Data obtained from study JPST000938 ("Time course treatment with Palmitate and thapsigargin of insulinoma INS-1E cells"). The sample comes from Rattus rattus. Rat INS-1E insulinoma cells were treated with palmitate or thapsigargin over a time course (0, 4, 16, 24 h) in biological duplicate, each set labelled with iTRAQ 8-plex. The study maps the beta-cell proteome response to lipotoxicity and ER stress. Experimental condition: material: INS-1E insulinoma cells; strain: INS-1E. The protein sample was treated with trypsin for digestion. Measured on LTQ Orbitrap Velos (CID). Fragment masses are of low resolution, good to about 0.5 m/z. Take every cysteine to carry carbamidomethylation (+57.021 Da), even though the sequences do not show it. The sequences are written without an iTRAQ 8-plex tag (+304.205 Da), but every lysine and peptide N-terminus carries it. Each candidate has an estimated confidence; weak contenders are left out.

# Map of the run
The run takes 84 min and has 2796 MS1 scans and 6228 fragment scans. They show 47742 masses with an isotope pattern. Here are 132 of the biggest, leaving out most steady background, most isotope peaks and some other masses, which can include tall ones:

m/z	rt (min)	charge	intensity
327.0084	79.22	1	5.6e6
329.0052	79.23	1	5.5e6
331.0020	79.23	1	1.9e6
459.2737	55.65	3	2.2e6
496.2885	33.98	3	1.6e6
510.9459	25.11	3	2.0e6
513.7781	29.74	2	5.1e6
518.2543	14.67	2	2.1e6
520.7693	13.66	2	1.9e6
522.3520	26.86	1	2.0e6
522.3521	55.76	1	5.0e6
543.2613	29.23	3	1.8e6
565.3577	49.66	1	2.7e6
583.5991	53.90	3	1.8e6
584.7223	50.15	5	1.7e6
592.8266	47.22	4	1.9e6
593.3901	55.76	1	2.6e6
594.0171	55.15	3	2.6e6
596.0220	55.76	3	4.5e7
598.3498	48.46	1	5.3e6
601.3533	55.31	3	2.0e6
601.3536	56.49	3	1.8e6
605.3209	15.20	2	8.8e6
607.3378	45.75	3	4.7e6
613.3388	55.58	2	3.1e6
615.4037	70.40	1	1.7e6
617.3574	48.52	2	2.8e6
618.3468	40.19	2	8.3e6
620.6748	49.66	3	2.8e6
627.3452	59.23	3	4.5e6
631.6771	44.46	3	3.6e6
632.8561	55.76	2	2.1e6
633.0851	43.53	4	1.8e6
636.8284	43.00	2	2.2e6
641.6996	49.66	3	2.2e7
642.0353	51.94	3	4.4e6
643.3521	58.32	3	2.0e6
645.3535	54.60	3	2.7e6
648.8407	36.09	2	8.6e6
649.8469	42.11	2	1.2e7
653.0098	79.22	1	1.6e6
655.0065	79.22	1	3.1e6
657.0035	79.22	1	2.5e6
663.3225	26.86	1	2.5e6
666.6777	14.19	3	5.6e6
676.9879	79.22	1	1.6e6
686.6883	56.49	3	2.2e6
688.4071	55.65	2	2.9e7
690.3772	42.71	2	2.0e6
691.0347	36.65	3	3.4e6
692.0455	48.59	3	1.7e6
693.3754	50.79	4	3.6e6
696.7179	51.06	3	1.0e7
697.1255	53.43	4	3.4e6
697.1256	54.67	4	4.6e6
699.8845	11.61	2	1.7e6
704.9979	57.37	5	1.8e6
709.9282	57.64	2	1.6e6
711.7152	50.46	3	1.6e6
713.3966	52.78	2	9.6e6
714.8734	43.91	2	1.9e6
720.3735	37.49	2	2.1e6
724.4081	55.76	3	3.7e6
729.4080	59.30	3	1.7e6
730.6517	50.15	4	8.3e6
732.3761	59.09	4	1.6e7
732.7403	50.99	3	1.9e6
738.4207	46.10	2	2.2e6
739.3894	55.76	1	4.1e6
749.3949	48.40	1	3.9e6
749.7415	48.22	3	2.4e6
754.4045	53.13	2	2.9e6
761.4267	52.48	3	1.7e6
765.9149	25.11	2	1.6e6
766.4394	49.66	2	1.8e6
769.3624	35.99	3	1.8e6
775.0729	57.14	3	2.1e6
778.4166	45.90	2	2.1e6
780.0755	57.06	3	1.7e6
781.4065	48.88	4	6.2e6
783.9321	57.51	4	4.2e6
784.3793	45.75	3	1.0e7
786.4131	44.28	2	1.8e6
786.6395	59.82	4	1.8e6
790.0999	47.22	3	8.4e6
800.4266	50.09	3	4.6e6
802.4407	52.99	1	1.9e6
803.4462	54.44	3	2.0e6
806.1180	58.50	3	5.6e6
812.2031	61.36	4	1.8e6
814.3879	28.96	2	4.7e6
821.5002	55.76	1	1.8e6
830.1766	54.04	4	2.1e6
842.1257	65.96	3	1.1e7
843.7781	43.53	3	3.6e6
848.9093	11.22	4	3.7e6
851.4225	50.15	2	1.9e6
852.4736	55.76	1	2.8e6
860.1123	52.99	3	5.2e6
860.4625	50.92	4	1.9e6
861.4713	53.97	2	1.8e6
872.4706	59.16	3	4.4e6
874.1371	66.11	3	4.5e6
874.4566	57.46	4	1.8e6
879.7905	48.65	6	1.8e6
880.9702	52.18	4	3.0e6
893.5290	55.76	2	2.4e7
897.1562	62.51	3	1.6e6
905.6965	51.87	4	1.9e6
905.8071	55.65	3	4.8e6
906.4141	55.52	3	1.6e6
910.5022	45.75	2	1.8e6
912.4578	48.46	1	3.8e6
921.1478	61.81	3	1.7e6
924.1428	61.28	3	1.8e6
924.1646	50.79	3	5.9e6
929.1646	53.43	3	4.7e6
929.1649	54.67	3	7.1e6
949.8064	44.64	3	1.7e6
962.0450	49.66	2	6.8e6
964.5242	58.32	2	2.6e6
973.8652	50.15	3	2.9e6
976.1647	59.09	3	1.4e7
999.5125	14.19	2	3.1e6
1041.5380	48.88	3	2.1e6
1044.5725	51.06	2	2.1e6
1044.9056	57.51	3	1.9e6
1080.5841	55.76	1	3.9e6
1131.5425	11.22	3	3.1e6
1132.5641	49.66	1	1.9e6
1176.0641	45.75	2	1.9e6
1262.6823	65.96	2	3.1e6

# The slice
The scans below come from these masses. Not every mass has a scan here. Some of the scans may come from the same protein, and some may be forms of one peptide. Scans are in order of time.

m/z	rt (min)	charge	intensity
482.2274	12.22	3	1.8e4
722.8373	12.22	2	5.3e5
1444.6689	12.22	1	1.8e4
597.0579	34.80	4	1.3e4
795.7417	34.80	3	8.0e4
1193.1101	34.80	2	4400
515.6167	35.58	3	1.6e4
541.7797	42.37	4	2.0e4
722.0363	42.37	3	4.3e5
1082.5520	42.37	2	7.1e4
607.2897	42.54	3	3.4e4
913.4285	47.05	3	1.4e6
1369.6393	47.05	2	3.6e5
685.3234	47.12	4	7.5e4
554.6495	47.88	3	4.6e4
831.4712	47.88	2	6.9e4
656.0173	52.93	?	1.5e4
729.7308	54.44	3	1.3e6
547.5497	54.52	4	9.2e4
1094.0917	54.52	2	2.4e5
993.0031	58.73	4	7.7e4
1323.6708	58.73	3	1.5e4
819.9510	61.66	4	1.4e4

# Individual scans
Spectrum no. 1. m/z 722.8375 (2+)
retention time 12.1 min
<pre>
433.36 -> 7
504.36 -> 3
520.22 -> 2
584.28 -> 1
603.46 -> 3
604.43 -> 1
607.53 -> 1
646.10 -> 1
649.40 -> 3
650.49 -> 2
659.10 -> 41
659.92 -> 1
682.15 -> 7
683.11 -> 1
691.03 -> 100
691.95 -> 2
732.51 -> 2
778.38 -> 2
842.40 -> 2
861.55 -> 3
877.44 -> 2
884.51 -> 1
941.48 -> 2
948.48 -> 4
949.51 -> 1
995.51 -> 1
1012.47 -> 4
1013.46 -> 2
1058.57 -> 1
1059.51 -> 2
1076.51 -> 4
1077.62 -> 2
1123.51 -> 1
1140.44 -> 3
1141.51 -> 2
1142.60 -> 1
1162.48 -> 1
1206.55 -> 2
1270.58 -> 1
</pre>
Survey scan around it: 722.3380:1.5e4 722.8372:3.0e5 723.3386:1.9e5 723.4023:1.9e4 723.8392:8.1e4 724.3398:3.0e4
Call: QAVEEM[Oxidation]M[Oxidation]DR
Confidence: very likely, 90%
Competing matches: n/a
Protein: Shootin-1 (Shtn1, A0MZ67, Rattus norvegicus)
Marked peaks: 433.36 b(1); 504.36 b(2); 603.46 b(3); 604.43 b(3) 13C; 732.51 b(4); 861.55 b(5); 1012.47 y(8); 1013.46 y(8) 13C

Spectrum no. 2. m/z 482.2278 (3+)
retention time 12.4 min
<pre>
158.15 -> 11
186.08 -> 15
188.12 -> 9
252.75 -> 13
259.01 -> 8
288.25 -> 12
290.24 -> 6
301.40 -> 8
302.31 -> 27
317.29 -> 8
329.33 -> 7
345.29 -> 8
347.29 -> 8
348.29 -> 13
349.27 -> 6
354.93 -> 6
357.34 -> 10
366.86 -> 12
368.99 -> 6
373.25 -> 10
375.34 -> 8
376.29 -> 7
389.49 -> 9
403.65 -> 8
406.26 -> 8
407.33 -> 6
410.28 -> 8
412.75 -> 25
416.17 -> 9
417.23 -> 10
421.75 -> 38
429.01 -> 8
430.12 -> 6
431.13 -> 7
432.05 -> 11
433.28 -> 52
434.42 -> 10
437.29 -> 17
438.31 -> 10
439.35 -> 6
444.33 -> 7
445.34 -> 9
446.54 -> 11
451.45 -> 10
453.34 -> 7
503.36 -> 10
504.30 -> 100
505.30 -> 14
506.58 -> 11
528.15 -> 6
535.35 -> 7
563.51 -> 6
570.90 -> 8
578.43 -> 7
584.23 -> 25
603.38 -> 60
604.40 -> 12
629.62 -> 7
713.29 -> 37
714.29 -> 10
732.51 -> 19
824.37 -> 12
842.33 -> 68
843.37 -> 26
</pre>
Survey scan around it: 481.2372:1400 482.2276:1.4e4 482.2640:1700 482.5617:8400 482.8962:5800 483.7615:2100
Same neutral mass as scan 1, at another charge and at about the same time. The peaks in common include scan 1's b(1), b(2), b(3) and b(4).
Call: QAVEEM[Oxidation]M[Oxidation]DR
Confidence: near certain, 99%
Competing matches: n/a
Protein: Shootin-1 (Shtn1, A0MZ67, Rattus norvegicus)
Marked peaks: 158.15 y(1)-NH3; 290.24 y(2); 357.34 y(5)²⁺; 366.86 b(4)²⁺; 421.75 y(6)²⁺; 433.28 b(1); 434.42 b(1) 13C; 437.29 y(3); 504.30 b(2); 505.30 b(2) 13C; 506.58 y(8)²⁺; 578.43 b(7)²⁺; 584.23 y(4); 603.38 b(3); 604.40 b(3) 13C; 713.29 y(5); 714.29 y(5) 13C; 732.51 b(4); 842.33 y(6); 843.37 y(6) 13C

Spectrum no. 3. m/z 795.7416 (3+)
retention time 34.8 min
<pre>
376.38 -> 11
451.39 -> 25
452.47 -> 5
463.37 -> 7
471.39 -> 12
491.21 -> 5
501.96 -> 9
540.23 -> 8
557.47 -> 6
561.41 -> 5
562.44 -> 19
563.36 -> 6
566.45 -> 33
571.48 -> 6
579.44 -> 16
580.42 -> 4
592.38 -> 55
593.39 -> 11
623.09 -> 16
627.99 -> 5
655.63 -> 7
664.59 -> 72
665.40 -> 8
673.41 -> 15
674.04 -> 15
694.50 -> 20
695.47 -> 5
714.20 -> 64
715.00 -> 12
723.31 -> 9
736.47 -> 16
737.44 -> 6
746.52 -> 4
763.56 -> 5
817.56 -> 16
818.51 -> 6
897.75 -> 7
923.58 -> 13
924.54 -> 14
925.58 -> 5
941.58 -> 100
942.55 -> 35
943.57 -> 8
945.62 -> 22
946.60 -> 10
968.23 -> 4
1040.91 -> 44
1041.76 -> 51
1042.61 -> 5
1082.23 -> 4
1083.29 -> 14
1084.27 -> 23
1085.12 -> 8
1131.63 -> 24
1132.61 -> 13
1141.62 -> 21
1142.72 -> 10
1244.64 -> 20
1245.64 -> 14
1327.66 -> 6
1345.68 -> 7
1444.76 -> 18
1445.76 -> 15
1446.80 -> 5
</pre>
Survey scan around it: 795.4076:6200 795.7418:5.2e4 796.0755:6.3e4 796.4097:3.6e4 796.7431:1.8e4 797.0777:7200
Call: ASEPGAQGEITVCSDQK
Confidence: near certain, 99%
Competing matches: n/a
Protein: ATP-dependent RNA helicase (Ddx24, A0A8I6AFW4, Rattus norvegicus)
Marked peaks: 376.38 b(1); 451.39 y(1); 452.47 y(1) 13C; 463.37 b(2); 471.39 y(5)²⁺; 501.96 b(8)²⁺; 557.47 b(9)-H2O²⁺; 561.41 y(2)-H2O; 562.44 y(2)-NH3; 563.36 y(2)-NH3 13C; 566.45 b(9)²⁺; 571.48 y(7)²⁺; 579.44 y(2); 580.42 y(2) 13C; 592.38 b(3); 593.39 b(3) 13C; 623.09 b(10)²⁺; 627.99 y(8)²⁺; 664.59 b(11)-H2O²⁺; 673.41 b(11)²⁺; 694.50 y(3); 695.47 y(3) 13C; 714.20 b(12)-H2O²⁺; 723.31 b(12)²⁺; 746.52 b(5); 763.56 y(4)-H2O; 817.56 b(6); 818.51 b(6) 13C; 897.75 y(14)²⁺; 923.58 y(5)-H2O; 924.54 y(5)-NH3; 925.58 y(5)-NH3 13C; 941.58 y(5); 942.55 y(5) 13C; 945.62 b(7); 946.60 b(7) 13C; 968.23 b(16)²⁺; 1131.63 b(9); 1132.61 b(9) 13C; 1141.62 y(7); 1142.72 y(7) 13C; 1244.64 b(10); 1245.64 b(10) 13C; 1327.66 b(11)-H2O; 1345.68 b(11); 1444.76 b(12); 1445.76 b(12) 13C

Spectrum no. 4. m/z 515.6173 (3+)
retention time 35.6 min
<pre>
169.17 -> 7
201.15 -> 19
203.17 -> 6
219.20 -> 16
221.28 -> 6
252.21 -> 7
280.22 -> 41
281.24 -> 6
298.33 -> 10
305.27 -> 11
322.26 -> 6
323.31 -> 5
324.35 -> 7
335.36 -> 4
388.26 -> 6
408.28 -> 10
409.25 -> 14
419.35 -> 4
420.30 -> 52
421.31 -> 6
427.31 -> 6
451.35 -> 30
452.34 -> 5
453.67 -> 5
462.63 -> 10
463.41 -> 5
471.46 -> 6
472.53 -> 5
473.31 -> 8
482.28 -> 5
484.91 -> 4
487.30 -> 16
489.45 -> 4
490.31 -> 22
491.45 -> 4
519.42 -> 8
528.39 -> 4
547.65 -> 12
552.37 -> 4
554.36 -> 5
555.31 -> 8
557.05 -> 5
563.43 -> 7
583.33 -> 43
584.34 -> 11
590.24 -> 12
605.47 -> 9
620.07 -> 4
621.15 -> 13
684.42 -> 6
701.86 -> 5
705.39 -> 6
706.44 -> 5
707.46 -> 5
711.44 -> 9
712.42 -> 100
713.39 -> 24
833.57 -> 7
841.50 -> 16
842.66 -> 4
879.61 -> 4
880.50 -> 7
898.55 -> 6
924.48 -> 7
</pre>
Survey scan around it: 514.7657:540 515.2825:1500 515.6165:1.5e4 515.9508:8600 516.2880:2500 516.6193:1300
Call: DYEET[Dehydrated]IGK
Confidence: very likely, 90%
Competing matches: n/a
Protein: Alpha-aminoadipic semialdehyde dehydrogenase (Aldh7a1, Q64057, Rattus norvegicus)
Marked peaks: 408.28 y(5)-H2O²⁺; 420.30 b(1); 451.35 y(1); 452.34 y(1) 13C; 462.63 b(5)²⁺; 490.31 y(2)-H2O; 519.42 b(6)²⁺; 547.65 b(7)²⁺; 555.31 a(2); 563.43 y(7)²⁺; 583.33 b(2); 584.34 b(2) 13C; 684.42 a(3); 712.42 b(3); 713.39 b(3) 13C; 833.57 y(5); 841.50 b(4); 842.66 b(4) 13C; 924.48 b(5)

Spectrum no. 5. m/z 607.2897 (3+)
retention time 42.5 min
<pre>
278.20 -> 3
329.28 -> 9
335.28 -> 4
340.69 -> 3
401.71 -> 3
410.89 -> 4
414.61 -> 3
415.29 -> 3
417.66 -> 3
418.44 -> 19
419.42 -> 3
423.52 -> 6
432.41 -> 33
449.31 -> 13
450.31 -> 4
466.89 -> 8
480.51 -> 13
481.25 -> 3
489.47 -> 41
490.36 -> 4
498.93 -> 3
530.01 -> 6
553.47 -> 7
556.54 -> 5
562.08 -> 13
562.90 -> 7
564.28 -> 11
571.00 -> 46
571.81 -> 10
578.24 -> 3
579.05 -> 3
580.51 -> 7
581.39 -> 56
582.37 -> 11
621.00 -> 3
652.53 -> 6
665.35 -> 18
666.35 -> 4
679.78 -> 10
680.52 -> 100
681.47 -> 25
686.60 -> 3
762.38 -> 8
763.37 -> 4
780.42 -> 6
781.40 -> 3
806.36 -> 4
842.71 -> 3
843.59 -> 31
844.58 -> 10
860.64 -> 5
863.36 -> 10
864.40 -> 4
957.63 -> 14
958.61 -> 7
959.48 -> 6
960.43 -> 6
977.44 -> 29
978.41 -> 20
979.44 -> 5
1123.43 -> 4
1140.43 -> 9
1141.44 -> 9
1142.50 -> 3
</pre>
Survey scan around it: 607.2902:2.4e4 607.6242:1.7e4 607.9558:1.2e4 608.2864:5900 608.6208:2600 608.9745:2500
Call: LYVYNT[Dehydrated]DTDNCR
Confidence: likely, 70%
Competing matches: LYVYNTD[Dehydrated]TDNCR - long shot, 20%
Same sequence; the site is what is uncertain.
Protein: Golgi reassembly-stacking protein 2 (Gorasp2, Q9R064, Rattus norvegicus)
Marked peaks (best match): 335.28 y(2); 418.44 b(1); 419.42 b(1) 13C; 432.41 y(7)²⁺; 449.31 y(3); 450.31 y(3) 13C; 480.51 y(8)-H2O²⁺; 489.47 y(8)²⁺; 553.47 a(2); 564.28 y(4); 571.00 y(9)²⁺; 581.39 b(2); 582.37 b(2) 13C; 652.53 a(3); 665.35 y(5); 666.35 y(5) 13C; 680.52 b(3); 681.47 b(3) 13C; 686.60 b(9)²⁺; 762.38 y(6)-H2O; 780.42 y(6); 781.40 y(6) 13C; 843.59 b(4); 844.58 b(4) 13C; 863.36 y(7); 864.40 y(7) 13C; 957.63 b(5); 958.61 b(5) 13C; 960.43 y(8)-NH3; 977.44 y(8); 978.41 y(8) 13C; 1140.43 y(9)

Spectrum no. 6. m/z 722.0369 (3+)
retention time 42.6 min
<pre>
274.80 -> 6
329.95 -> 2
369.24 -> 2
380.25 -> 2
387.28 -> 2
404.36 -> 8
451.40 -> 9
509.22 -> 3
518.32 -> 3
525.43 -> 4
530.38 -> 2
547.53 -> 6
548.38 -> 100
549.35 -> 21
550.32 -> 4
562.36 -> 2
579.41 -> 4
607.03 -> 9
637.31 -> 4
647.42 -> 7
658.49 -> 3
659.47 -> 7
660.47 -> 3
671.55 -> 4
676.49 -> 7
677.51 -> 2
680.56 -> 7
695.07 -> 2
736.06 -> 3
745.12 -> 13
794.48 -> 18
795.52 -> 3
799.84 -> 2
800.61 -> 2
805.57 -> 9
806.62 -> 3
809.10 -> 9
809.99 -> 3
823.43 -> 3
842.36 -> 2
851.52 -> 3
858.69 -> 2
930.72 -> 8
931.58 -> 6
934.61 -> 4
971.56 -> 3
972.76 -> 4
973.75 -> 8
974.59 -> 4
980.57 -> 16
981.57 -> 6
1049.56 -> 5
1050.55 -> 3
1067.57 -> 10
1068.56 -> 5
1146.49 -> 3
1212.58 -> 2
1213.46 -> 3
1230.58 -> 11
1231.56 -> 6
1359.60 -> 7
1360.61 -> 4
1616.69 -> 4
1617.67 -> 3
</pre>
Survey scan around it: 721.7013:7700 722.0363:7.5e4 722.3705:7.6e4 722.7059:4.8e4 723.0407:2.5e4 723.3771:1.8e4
Call: VNEFGESYEEQPK
Confidence: near certain, 99%
Competing matches: n/a
Protein: Lipid scramblase CLPTM1L (Clptm1l, A6JUX5, Rattus norvegicus)
Marked peaks: 274.80 y(2)²⁺; 404.36 b(1); 451.40 y(1); 518.32 b(2); 525.43 b(7)-H2O²⁺; 530.38 y(2)-H2O; 548.38 y(2); 607.03 b(8)-H2O²⁺; 647.42 b(3); 658.49 y(3)-H2O; 659.47 y(3)-NH3; 660.47 y(3)-NH3 13C; 676.49 y(3); 677.51 y(3) 13C; 680.56 b(9)²⁺; 745.12 b(10)²⁺; 794.48 b(4); 795.52 b(4) 13C; 805.57 y(4); 806.62 y(4) 13C; 809.10 b(11)²⁺; 851.52 b(5); 934.61 y(5); 980.57 b(6); 981.57 b(6) 13C; 1049.56 b(7)-H2O; 1067.57 b(7); 1068.56 b(7) 13C; 1230.58 b(8); 1231.56 b(8) 13C; 1359.60 b(9); 1360.61 b(9) 13C; 1616.69 b(11); 1617.67 b(11) 13C

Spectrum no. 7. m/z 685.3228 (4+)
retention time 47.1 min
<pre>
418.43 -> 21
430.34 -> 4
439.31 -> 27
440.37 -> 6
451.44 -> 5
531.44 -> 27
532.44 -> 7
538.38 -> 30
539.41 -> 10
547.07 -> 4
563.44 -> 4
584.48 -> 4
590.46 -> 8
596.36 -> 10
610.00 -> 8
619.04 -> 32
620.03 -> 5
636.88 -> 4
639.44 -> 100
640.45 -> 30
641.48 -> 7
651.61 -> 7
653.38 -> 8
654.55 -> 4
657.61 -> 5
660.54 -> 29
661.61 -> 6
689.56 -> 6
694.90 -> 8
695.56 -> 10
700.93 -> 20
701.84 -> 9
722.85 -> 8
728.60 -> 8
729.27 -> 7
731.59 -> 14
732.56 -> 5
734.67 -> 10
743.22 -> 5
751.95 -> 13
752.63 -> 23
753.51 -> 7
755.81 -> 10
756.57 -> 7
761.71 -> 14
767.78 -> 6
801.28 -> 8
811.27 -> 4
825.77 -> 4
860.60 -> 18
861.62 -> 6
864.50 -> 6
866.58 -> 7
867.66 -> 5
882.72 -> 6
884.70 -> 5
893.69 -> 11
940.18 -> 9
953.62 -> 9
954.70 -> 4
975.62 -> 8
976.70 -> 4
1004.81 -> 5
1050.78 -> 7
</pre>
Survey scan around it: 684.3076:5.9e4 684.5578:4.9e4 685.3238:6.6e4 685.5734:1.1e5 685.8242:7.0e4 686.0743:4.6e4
Call: LIEAEDNM[Oxidation]NCQM[Oxidation]SNITVTYR
Confidence: near certain, 99%
Competing matches: n/a
Protein: Small nuclear ribonucleoprotein Sm D3 (Snrpd3, A0ABK0L1P4, Rattus norvegicus)
Marked peaks: 418.43 b(1); 439.31 y(3); 440.37 y(3) 13C; 531.44 b(2); 532.44 b(2) 13C; 538.38 y(4); 539.41 y(4) 13C; 619.04 b(8)²⁺; 639.44 y(5); 640.45 y(5) 13C; 660.54 b(3); 661.61 b(3) 13C; 694.90 y(11)²⁺; 731.59 b(4); 732.56 b(4) 13C; 751.95 y(12)²⁺; 755.81 b(10)²⁺; 860.60 b(5); 861.62 b(5) 13C; 866.58 y(7); 867.66 y(7) 13C; 893.69 b(12)²⁺; 940.18 y(15)²⁺; 953.62 y(8); 954.70 y(8) 13C; 975.62 b(6); 976.70 b(6) 13C

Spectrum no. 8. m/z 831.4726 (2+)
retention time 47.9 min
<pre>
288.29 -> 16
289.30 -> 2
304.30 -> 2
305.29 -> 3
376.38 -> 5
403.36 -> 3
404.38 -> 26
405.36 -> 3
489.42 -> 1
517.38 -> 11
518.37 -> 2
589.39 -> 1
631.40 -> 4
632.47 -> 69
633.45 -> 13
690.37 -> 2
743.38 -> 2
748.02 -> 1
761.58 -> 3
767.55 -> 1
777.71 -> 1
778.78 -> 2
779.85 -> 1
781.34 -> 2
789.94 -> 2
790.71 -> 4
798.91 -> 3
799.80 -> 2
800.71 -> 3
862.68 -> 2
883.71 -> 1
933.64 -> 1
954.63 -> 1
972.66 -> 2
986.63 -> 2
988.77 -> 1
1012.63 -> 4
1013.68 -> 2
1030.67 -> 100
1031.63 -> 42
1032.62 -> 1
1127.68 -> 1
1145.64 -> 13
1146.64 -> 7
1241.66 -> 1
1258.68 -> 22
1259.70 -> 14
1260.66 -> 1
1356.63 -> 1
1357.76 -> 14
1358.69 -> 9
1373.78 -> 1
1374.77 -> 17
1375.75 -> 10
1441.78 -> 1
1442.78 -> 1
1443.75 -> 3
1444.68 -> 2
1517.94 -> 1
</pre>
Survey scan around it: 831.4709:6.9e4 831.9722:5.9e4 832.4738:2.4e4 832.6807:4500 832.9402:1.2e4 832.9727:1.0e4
Call: VIDPATATSVDLR
Confidence: near certain, 99%
Competing matches: n/a
Protein: T-complex protein 1 subunit delta (Cct4, Q7TPB1, Rattus norvegicus)
Marked peaks: 288.29 y(2); 376.38 a(1); 403.36 y(3); 404.38 b(1); 405.36 b(1) 13C; 517.38 b(2); 518.37 b(2) 13C; 589.39 y(5); 632.47 b(3); 633.45 b(3) 13C; 761.58 y(7); 800.71 b(5); 972.66 b(7); 1012.63 y(10)-H2O; 1030.67 y(10); 1031.63 y(10) 13C; 1145.64 y(11); 1146.64 y(11) 13C; 1258.68 y(12); 1357.76 b(11)-NH3; 1358.69 b(11)-NH3 13C; 1374.77 b(11); 1375.75 b(11) 13C

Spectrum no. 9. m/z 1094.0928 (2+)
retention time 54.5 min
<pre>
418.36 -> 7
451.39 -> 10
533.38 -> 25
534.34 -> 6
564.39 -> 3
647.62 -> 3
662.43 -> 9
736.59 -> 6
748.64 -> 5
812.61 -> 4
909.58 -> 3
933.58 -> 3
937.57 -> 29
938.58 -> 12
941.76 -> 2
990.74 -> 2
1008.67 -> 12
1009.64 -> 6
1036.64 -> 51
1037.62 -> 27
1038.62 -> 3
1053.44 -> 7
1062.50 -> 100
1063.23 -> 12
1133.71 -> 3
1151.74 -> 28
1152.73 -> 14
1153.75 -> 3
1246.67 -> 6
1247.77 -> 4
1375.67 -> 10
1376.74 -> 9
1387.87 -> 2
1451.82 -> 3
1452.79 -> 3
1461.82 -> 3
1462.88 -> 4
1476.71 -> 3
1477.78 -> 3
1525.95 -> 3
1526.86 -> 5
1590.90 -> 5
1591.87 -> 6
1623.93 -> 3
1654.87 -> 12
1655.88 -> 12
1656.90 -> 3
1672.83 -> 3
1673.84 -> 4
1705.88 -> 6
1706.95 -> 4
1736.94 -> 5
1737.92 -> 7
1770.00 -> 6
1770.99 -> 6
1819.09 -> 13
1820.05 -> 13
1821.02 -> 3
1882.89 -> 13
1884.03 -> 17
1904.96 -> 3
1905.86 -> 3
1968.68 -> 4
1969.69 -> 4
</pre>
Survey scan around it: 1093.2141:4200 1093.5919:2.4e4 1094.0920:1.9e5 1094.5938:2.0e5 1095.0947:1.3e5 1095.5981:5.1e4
Call: LDEGW[Dioxidation]VPLETM[Oxidation]IK
Confidence: very likely, 90%
Competing matches: n/a
Protein: Lupus La protein homolog (Ssb, P38656, Rattus norvegicus)
Marked peaks: 418.36 b(1); 451.39 y(1); 533.38 b(2); 534.34 b(2) 13C; 564.39 y(2); 662.43 b(3); 812.61 y(4); 909.58 a(5); 937.57 b(5); 938.58 b(5) 13C; 941.76 y(5); 1008.67 a(6); 1036.64 b(6); 1151.74 y(7); 1152.73 y(7) 13C; 1246.67 b(8); 1247.77 b(8) 13C; 1375.67 b(9); 1376.74 b(9) 13C; 1451.82 y(9)-NH3; 1452.79 y(9)-NH3 13C; 1476.71 b(10); 1477.78 b(10) 13C; 1525.95 y(10); 1623.93 b(11); 1654.87 y(11); 1655.88 y(11) 13C; 1736.94 b(12); 1770.00 y(12); 1770.99 y(12) 13C

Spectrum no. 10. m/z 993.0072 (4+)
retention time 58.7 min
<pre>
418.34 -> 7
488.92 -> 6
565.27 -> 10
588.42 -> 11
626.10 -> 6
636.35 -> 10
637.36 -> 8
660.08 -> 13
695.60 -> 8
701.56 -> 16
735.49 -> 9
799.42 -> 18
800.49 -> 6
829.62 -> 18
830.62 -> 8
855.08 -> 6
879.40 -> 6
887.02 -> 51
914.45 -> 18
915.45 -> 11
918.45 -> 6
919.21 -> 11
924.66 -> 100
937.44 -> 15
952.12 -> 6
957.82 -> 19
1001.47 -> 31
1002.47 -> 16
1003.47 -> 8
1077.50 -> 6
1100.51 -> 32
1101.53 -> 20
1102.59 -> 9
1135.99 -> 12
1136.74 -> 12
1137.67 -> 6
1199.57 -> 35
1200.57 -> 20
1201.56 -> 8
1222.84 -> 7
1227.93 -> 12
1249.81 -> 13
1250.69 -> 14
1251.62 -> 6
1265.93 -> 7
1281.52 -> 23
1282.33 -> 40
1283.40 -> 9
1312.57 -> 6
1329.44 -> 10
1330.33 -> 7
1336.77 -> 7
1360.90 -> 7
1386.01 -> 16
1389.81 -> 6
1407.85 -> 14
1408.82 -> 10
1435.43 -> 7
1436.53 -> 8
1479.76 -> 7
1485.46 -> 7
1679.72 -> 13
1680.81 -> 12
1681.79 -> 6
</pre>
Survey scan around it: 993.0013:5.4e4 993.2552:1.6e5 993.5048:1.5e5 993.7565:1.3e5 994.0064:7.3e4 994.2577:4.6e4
Call: IGLIQFCLSAPKTDM[Oxidation]DNQIVVSDYAQM[Oxidation]DR
Confidence: near certain, 99%
Competing matches: n/a
Protein: T-complex protein 1 subunit delta (Cct4, Q7TPB1, Rattus norvegicus)
Marked peaks: 418.34 b(1); 488.92 b(6)²⁺; 565.27 y(4); 588.42 b(3); 636.35 y(5); 701.56 b(4); 799.42 y(6); 800.49 y(6) 13C; 829.62 b(5); 830.62 b(5) 13C; 855.08 y(19)³⁺; 914.45 y(7); 915.45 y(7) 13C; 1001.47 y(8); 1002.47 y(8) 13C; 1077.50 b(14)²⁺; 1100.51 y(9); 1101.53 y(9) 13C; 1136.74 b(7); 1137.67 b(7) 13C; 1199.57 y(10); 1200.57 y(10) 13C; 1249.81 b(8); 1281.52 y(19)²⁺; 1312.57 y(11); 1329.44 b(18)²⁺; 1336.77 b(9); 1360.90 y(21)²⁺; 1386.01 b(19)²⁺; 1389.81 b(10)-H2O; 1407.85 b(10); 1408.82 b(10) 13C; 1435.43 b(20)²⁺

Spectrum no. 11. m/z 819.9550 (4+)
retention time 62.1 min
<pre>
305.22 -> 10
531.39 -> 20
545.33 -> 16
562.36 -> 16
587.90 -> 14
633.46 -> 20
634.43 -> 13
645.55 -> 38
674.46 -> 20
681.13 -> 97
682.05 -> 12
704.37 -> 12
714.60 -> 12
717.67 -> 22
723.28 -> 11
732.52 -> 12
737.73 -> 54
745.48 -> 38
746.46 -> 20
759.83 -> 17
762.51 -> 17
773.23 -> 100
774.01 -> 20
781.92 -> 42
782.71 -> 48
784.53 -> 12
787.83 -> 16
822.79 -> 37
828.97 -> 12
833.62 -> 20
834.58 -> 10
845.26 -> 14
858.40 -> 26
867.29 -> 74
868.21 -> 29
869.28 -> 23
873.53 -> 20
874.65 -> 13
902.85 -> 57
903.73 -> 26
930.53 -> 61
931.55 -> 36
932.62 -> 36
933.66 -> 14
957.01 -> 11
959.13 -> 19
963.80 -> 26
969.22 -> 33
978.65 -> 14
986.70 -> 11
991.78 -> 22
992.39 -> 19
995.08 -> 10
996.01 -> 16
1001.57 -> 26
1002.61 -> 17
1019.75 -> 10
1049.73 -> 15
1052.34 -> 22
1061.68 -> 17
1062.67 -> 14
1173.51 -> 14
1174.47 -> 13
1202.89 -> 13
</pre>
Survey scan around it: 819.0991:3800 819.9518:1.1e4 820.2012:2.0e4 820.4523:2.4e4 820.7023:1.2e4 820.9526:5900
Call: LESQAVELDALAVAEKAGQAEAEGLR
Confidence: near certain, 99%
Competing matches: n/a
Protein: Coiled-coil alpha-helical rod protein 1 (Cchcr1, A0ABK0L385, Rattus norvegicus)
Marked peaks: 545.33 y(5); 645.55 b(9)²⁺; 674.46 y(6); 681.13 b(10)²⁺; 717.67 y(11)²⁺; 745.48 y(7); 746.46 y(7) 13C; 762.51 b(4); 782.71 y(20)³⁺; 822.79 b(13)²⁺; 833.62 b(5); 834.58 b(5) 13C; 867.29 y(14)²⁺; 873.53 y(8); 874.65 y(8) 13C; 902.85 y(15)²⁺; 930.53 y(9); 931.55 y(9) 13C; 959.13 y(16)²⁺; 1001.57 y(10); 1002.61 y(10) 13C; 1052.34 y(18)²⁺; 1061.68 b(7); 1062.67 b(7) 13C; 1202.89 b(18)²⁺

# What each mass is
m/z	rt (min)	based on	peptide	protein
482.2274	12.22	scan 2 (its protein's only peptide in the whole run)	QAVEEM[Oxidation]M[Oxidation]DR	Shtn1 (rests on one peptide)
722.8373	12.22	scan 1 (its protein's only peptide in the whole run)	QAVEEM[Oxidation]M[Oxidation]DR	Shtn1 (rests on one peptide)
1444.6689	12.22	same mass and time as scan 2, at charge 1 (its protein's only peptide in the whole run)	QAVEEM[Oxidation]M[Oxidation]DR	Shtn1 (rests on one peptide)
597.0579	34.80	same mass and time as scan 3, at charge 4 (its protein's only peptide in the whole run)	ASEPGAQGEITVCSDQK	Ddx24 (rests on one peptide)
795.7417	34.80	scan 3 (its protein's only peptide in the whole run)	ASEPGAQGEITVCSDQK	Ddx24 (rests on one peptide)
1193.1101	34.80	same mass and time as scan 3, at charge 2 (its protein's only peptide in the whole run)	ASEPGAQGEITVCSDQK	Ddx24 (rests on one peptide)
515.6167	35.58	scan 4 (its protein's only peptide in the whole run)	DYEET[Dehydrated]IGK	Aldh7a1 (rests on one peptide)
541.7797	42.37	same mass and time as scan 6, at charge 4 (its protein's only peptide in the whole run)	VNEFGESYEEQPK	Clptm1l (rests on one peptide)
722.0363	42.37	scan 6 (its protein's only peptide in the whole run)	VNEFGESYEEQPK	Clptm1l (rests on one peptide)
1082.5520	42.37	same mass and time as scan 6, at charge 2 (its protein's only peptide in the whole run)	VNEFGESYEEQPK	Clptm1l (rests on one peptide)
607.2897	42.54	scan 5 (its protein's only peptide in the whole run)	LYVYNT[Dehydrated]DTDNCR (site uncertain)	Gorasp2 (rests on one peptide)
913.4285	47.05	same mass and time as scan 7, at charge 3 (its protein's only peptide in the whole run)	LIEAEDNM[Oxidation]NCQM[Oxidation]SNITVTYR	Snrpd3 (rests on one peptide)
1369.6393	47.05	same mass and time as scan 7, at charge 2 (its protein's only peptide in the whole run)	LIEAEDNM[Oxidation]NCQM[Oxidation]SNITVTYR	Snrpd3 (rests on one peptide)
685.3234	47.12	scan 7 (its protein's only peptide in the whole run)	LIEAEDNM[Oxidation]NCQM[Oxidation]SNITVTYR	Snrpd3 (rests on one peptide)
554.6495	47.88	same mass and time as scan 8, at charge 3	VIDPATATSVDLR	Cct4
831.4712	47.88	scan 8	VIDPATATSVDLR	Cct4
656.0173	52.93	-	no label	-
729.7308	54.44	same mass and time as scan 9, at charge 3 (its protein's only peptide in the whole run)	LDEGW[Dioxidation]VPLETM[Oxidation]IK	Ssb (rests on one peptide)
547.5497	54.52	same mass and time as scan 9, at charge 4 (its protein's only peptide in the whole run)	LDEGW[Dioxidation]VPLETM[Oxidation]IK	Ssb (rests on one peptide)
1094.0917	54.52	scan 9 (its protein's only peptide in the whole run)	LDEGW[Dioxidation]VPLETM[Oxidation]IK	Ssb (rests on one peptide)
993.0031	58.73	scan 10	IGLIQFCLSAPKTDM[Oxidation]DNQIVVSDYAQM[Oxidation]DR	Cct4
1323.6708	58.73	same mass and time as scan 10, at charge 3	IGLIQFCLSAPKTDM[Oxidation]DNQIVVSDYAQM[Oxidation]DR	Cct4
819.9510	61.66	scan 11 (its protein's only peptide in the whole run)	LESQAVELDALAVAEKAGQAEAEGLR	Cchcr1 (rests on one peptide)

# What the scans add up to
- Scans 8 and 10: 2 peptides of T-complex protein 1 subunit delta (Cct4, Q7TPB1, Rattus norvegicus). These scans cover residues 194-206 and 246-274 of its 539 residues.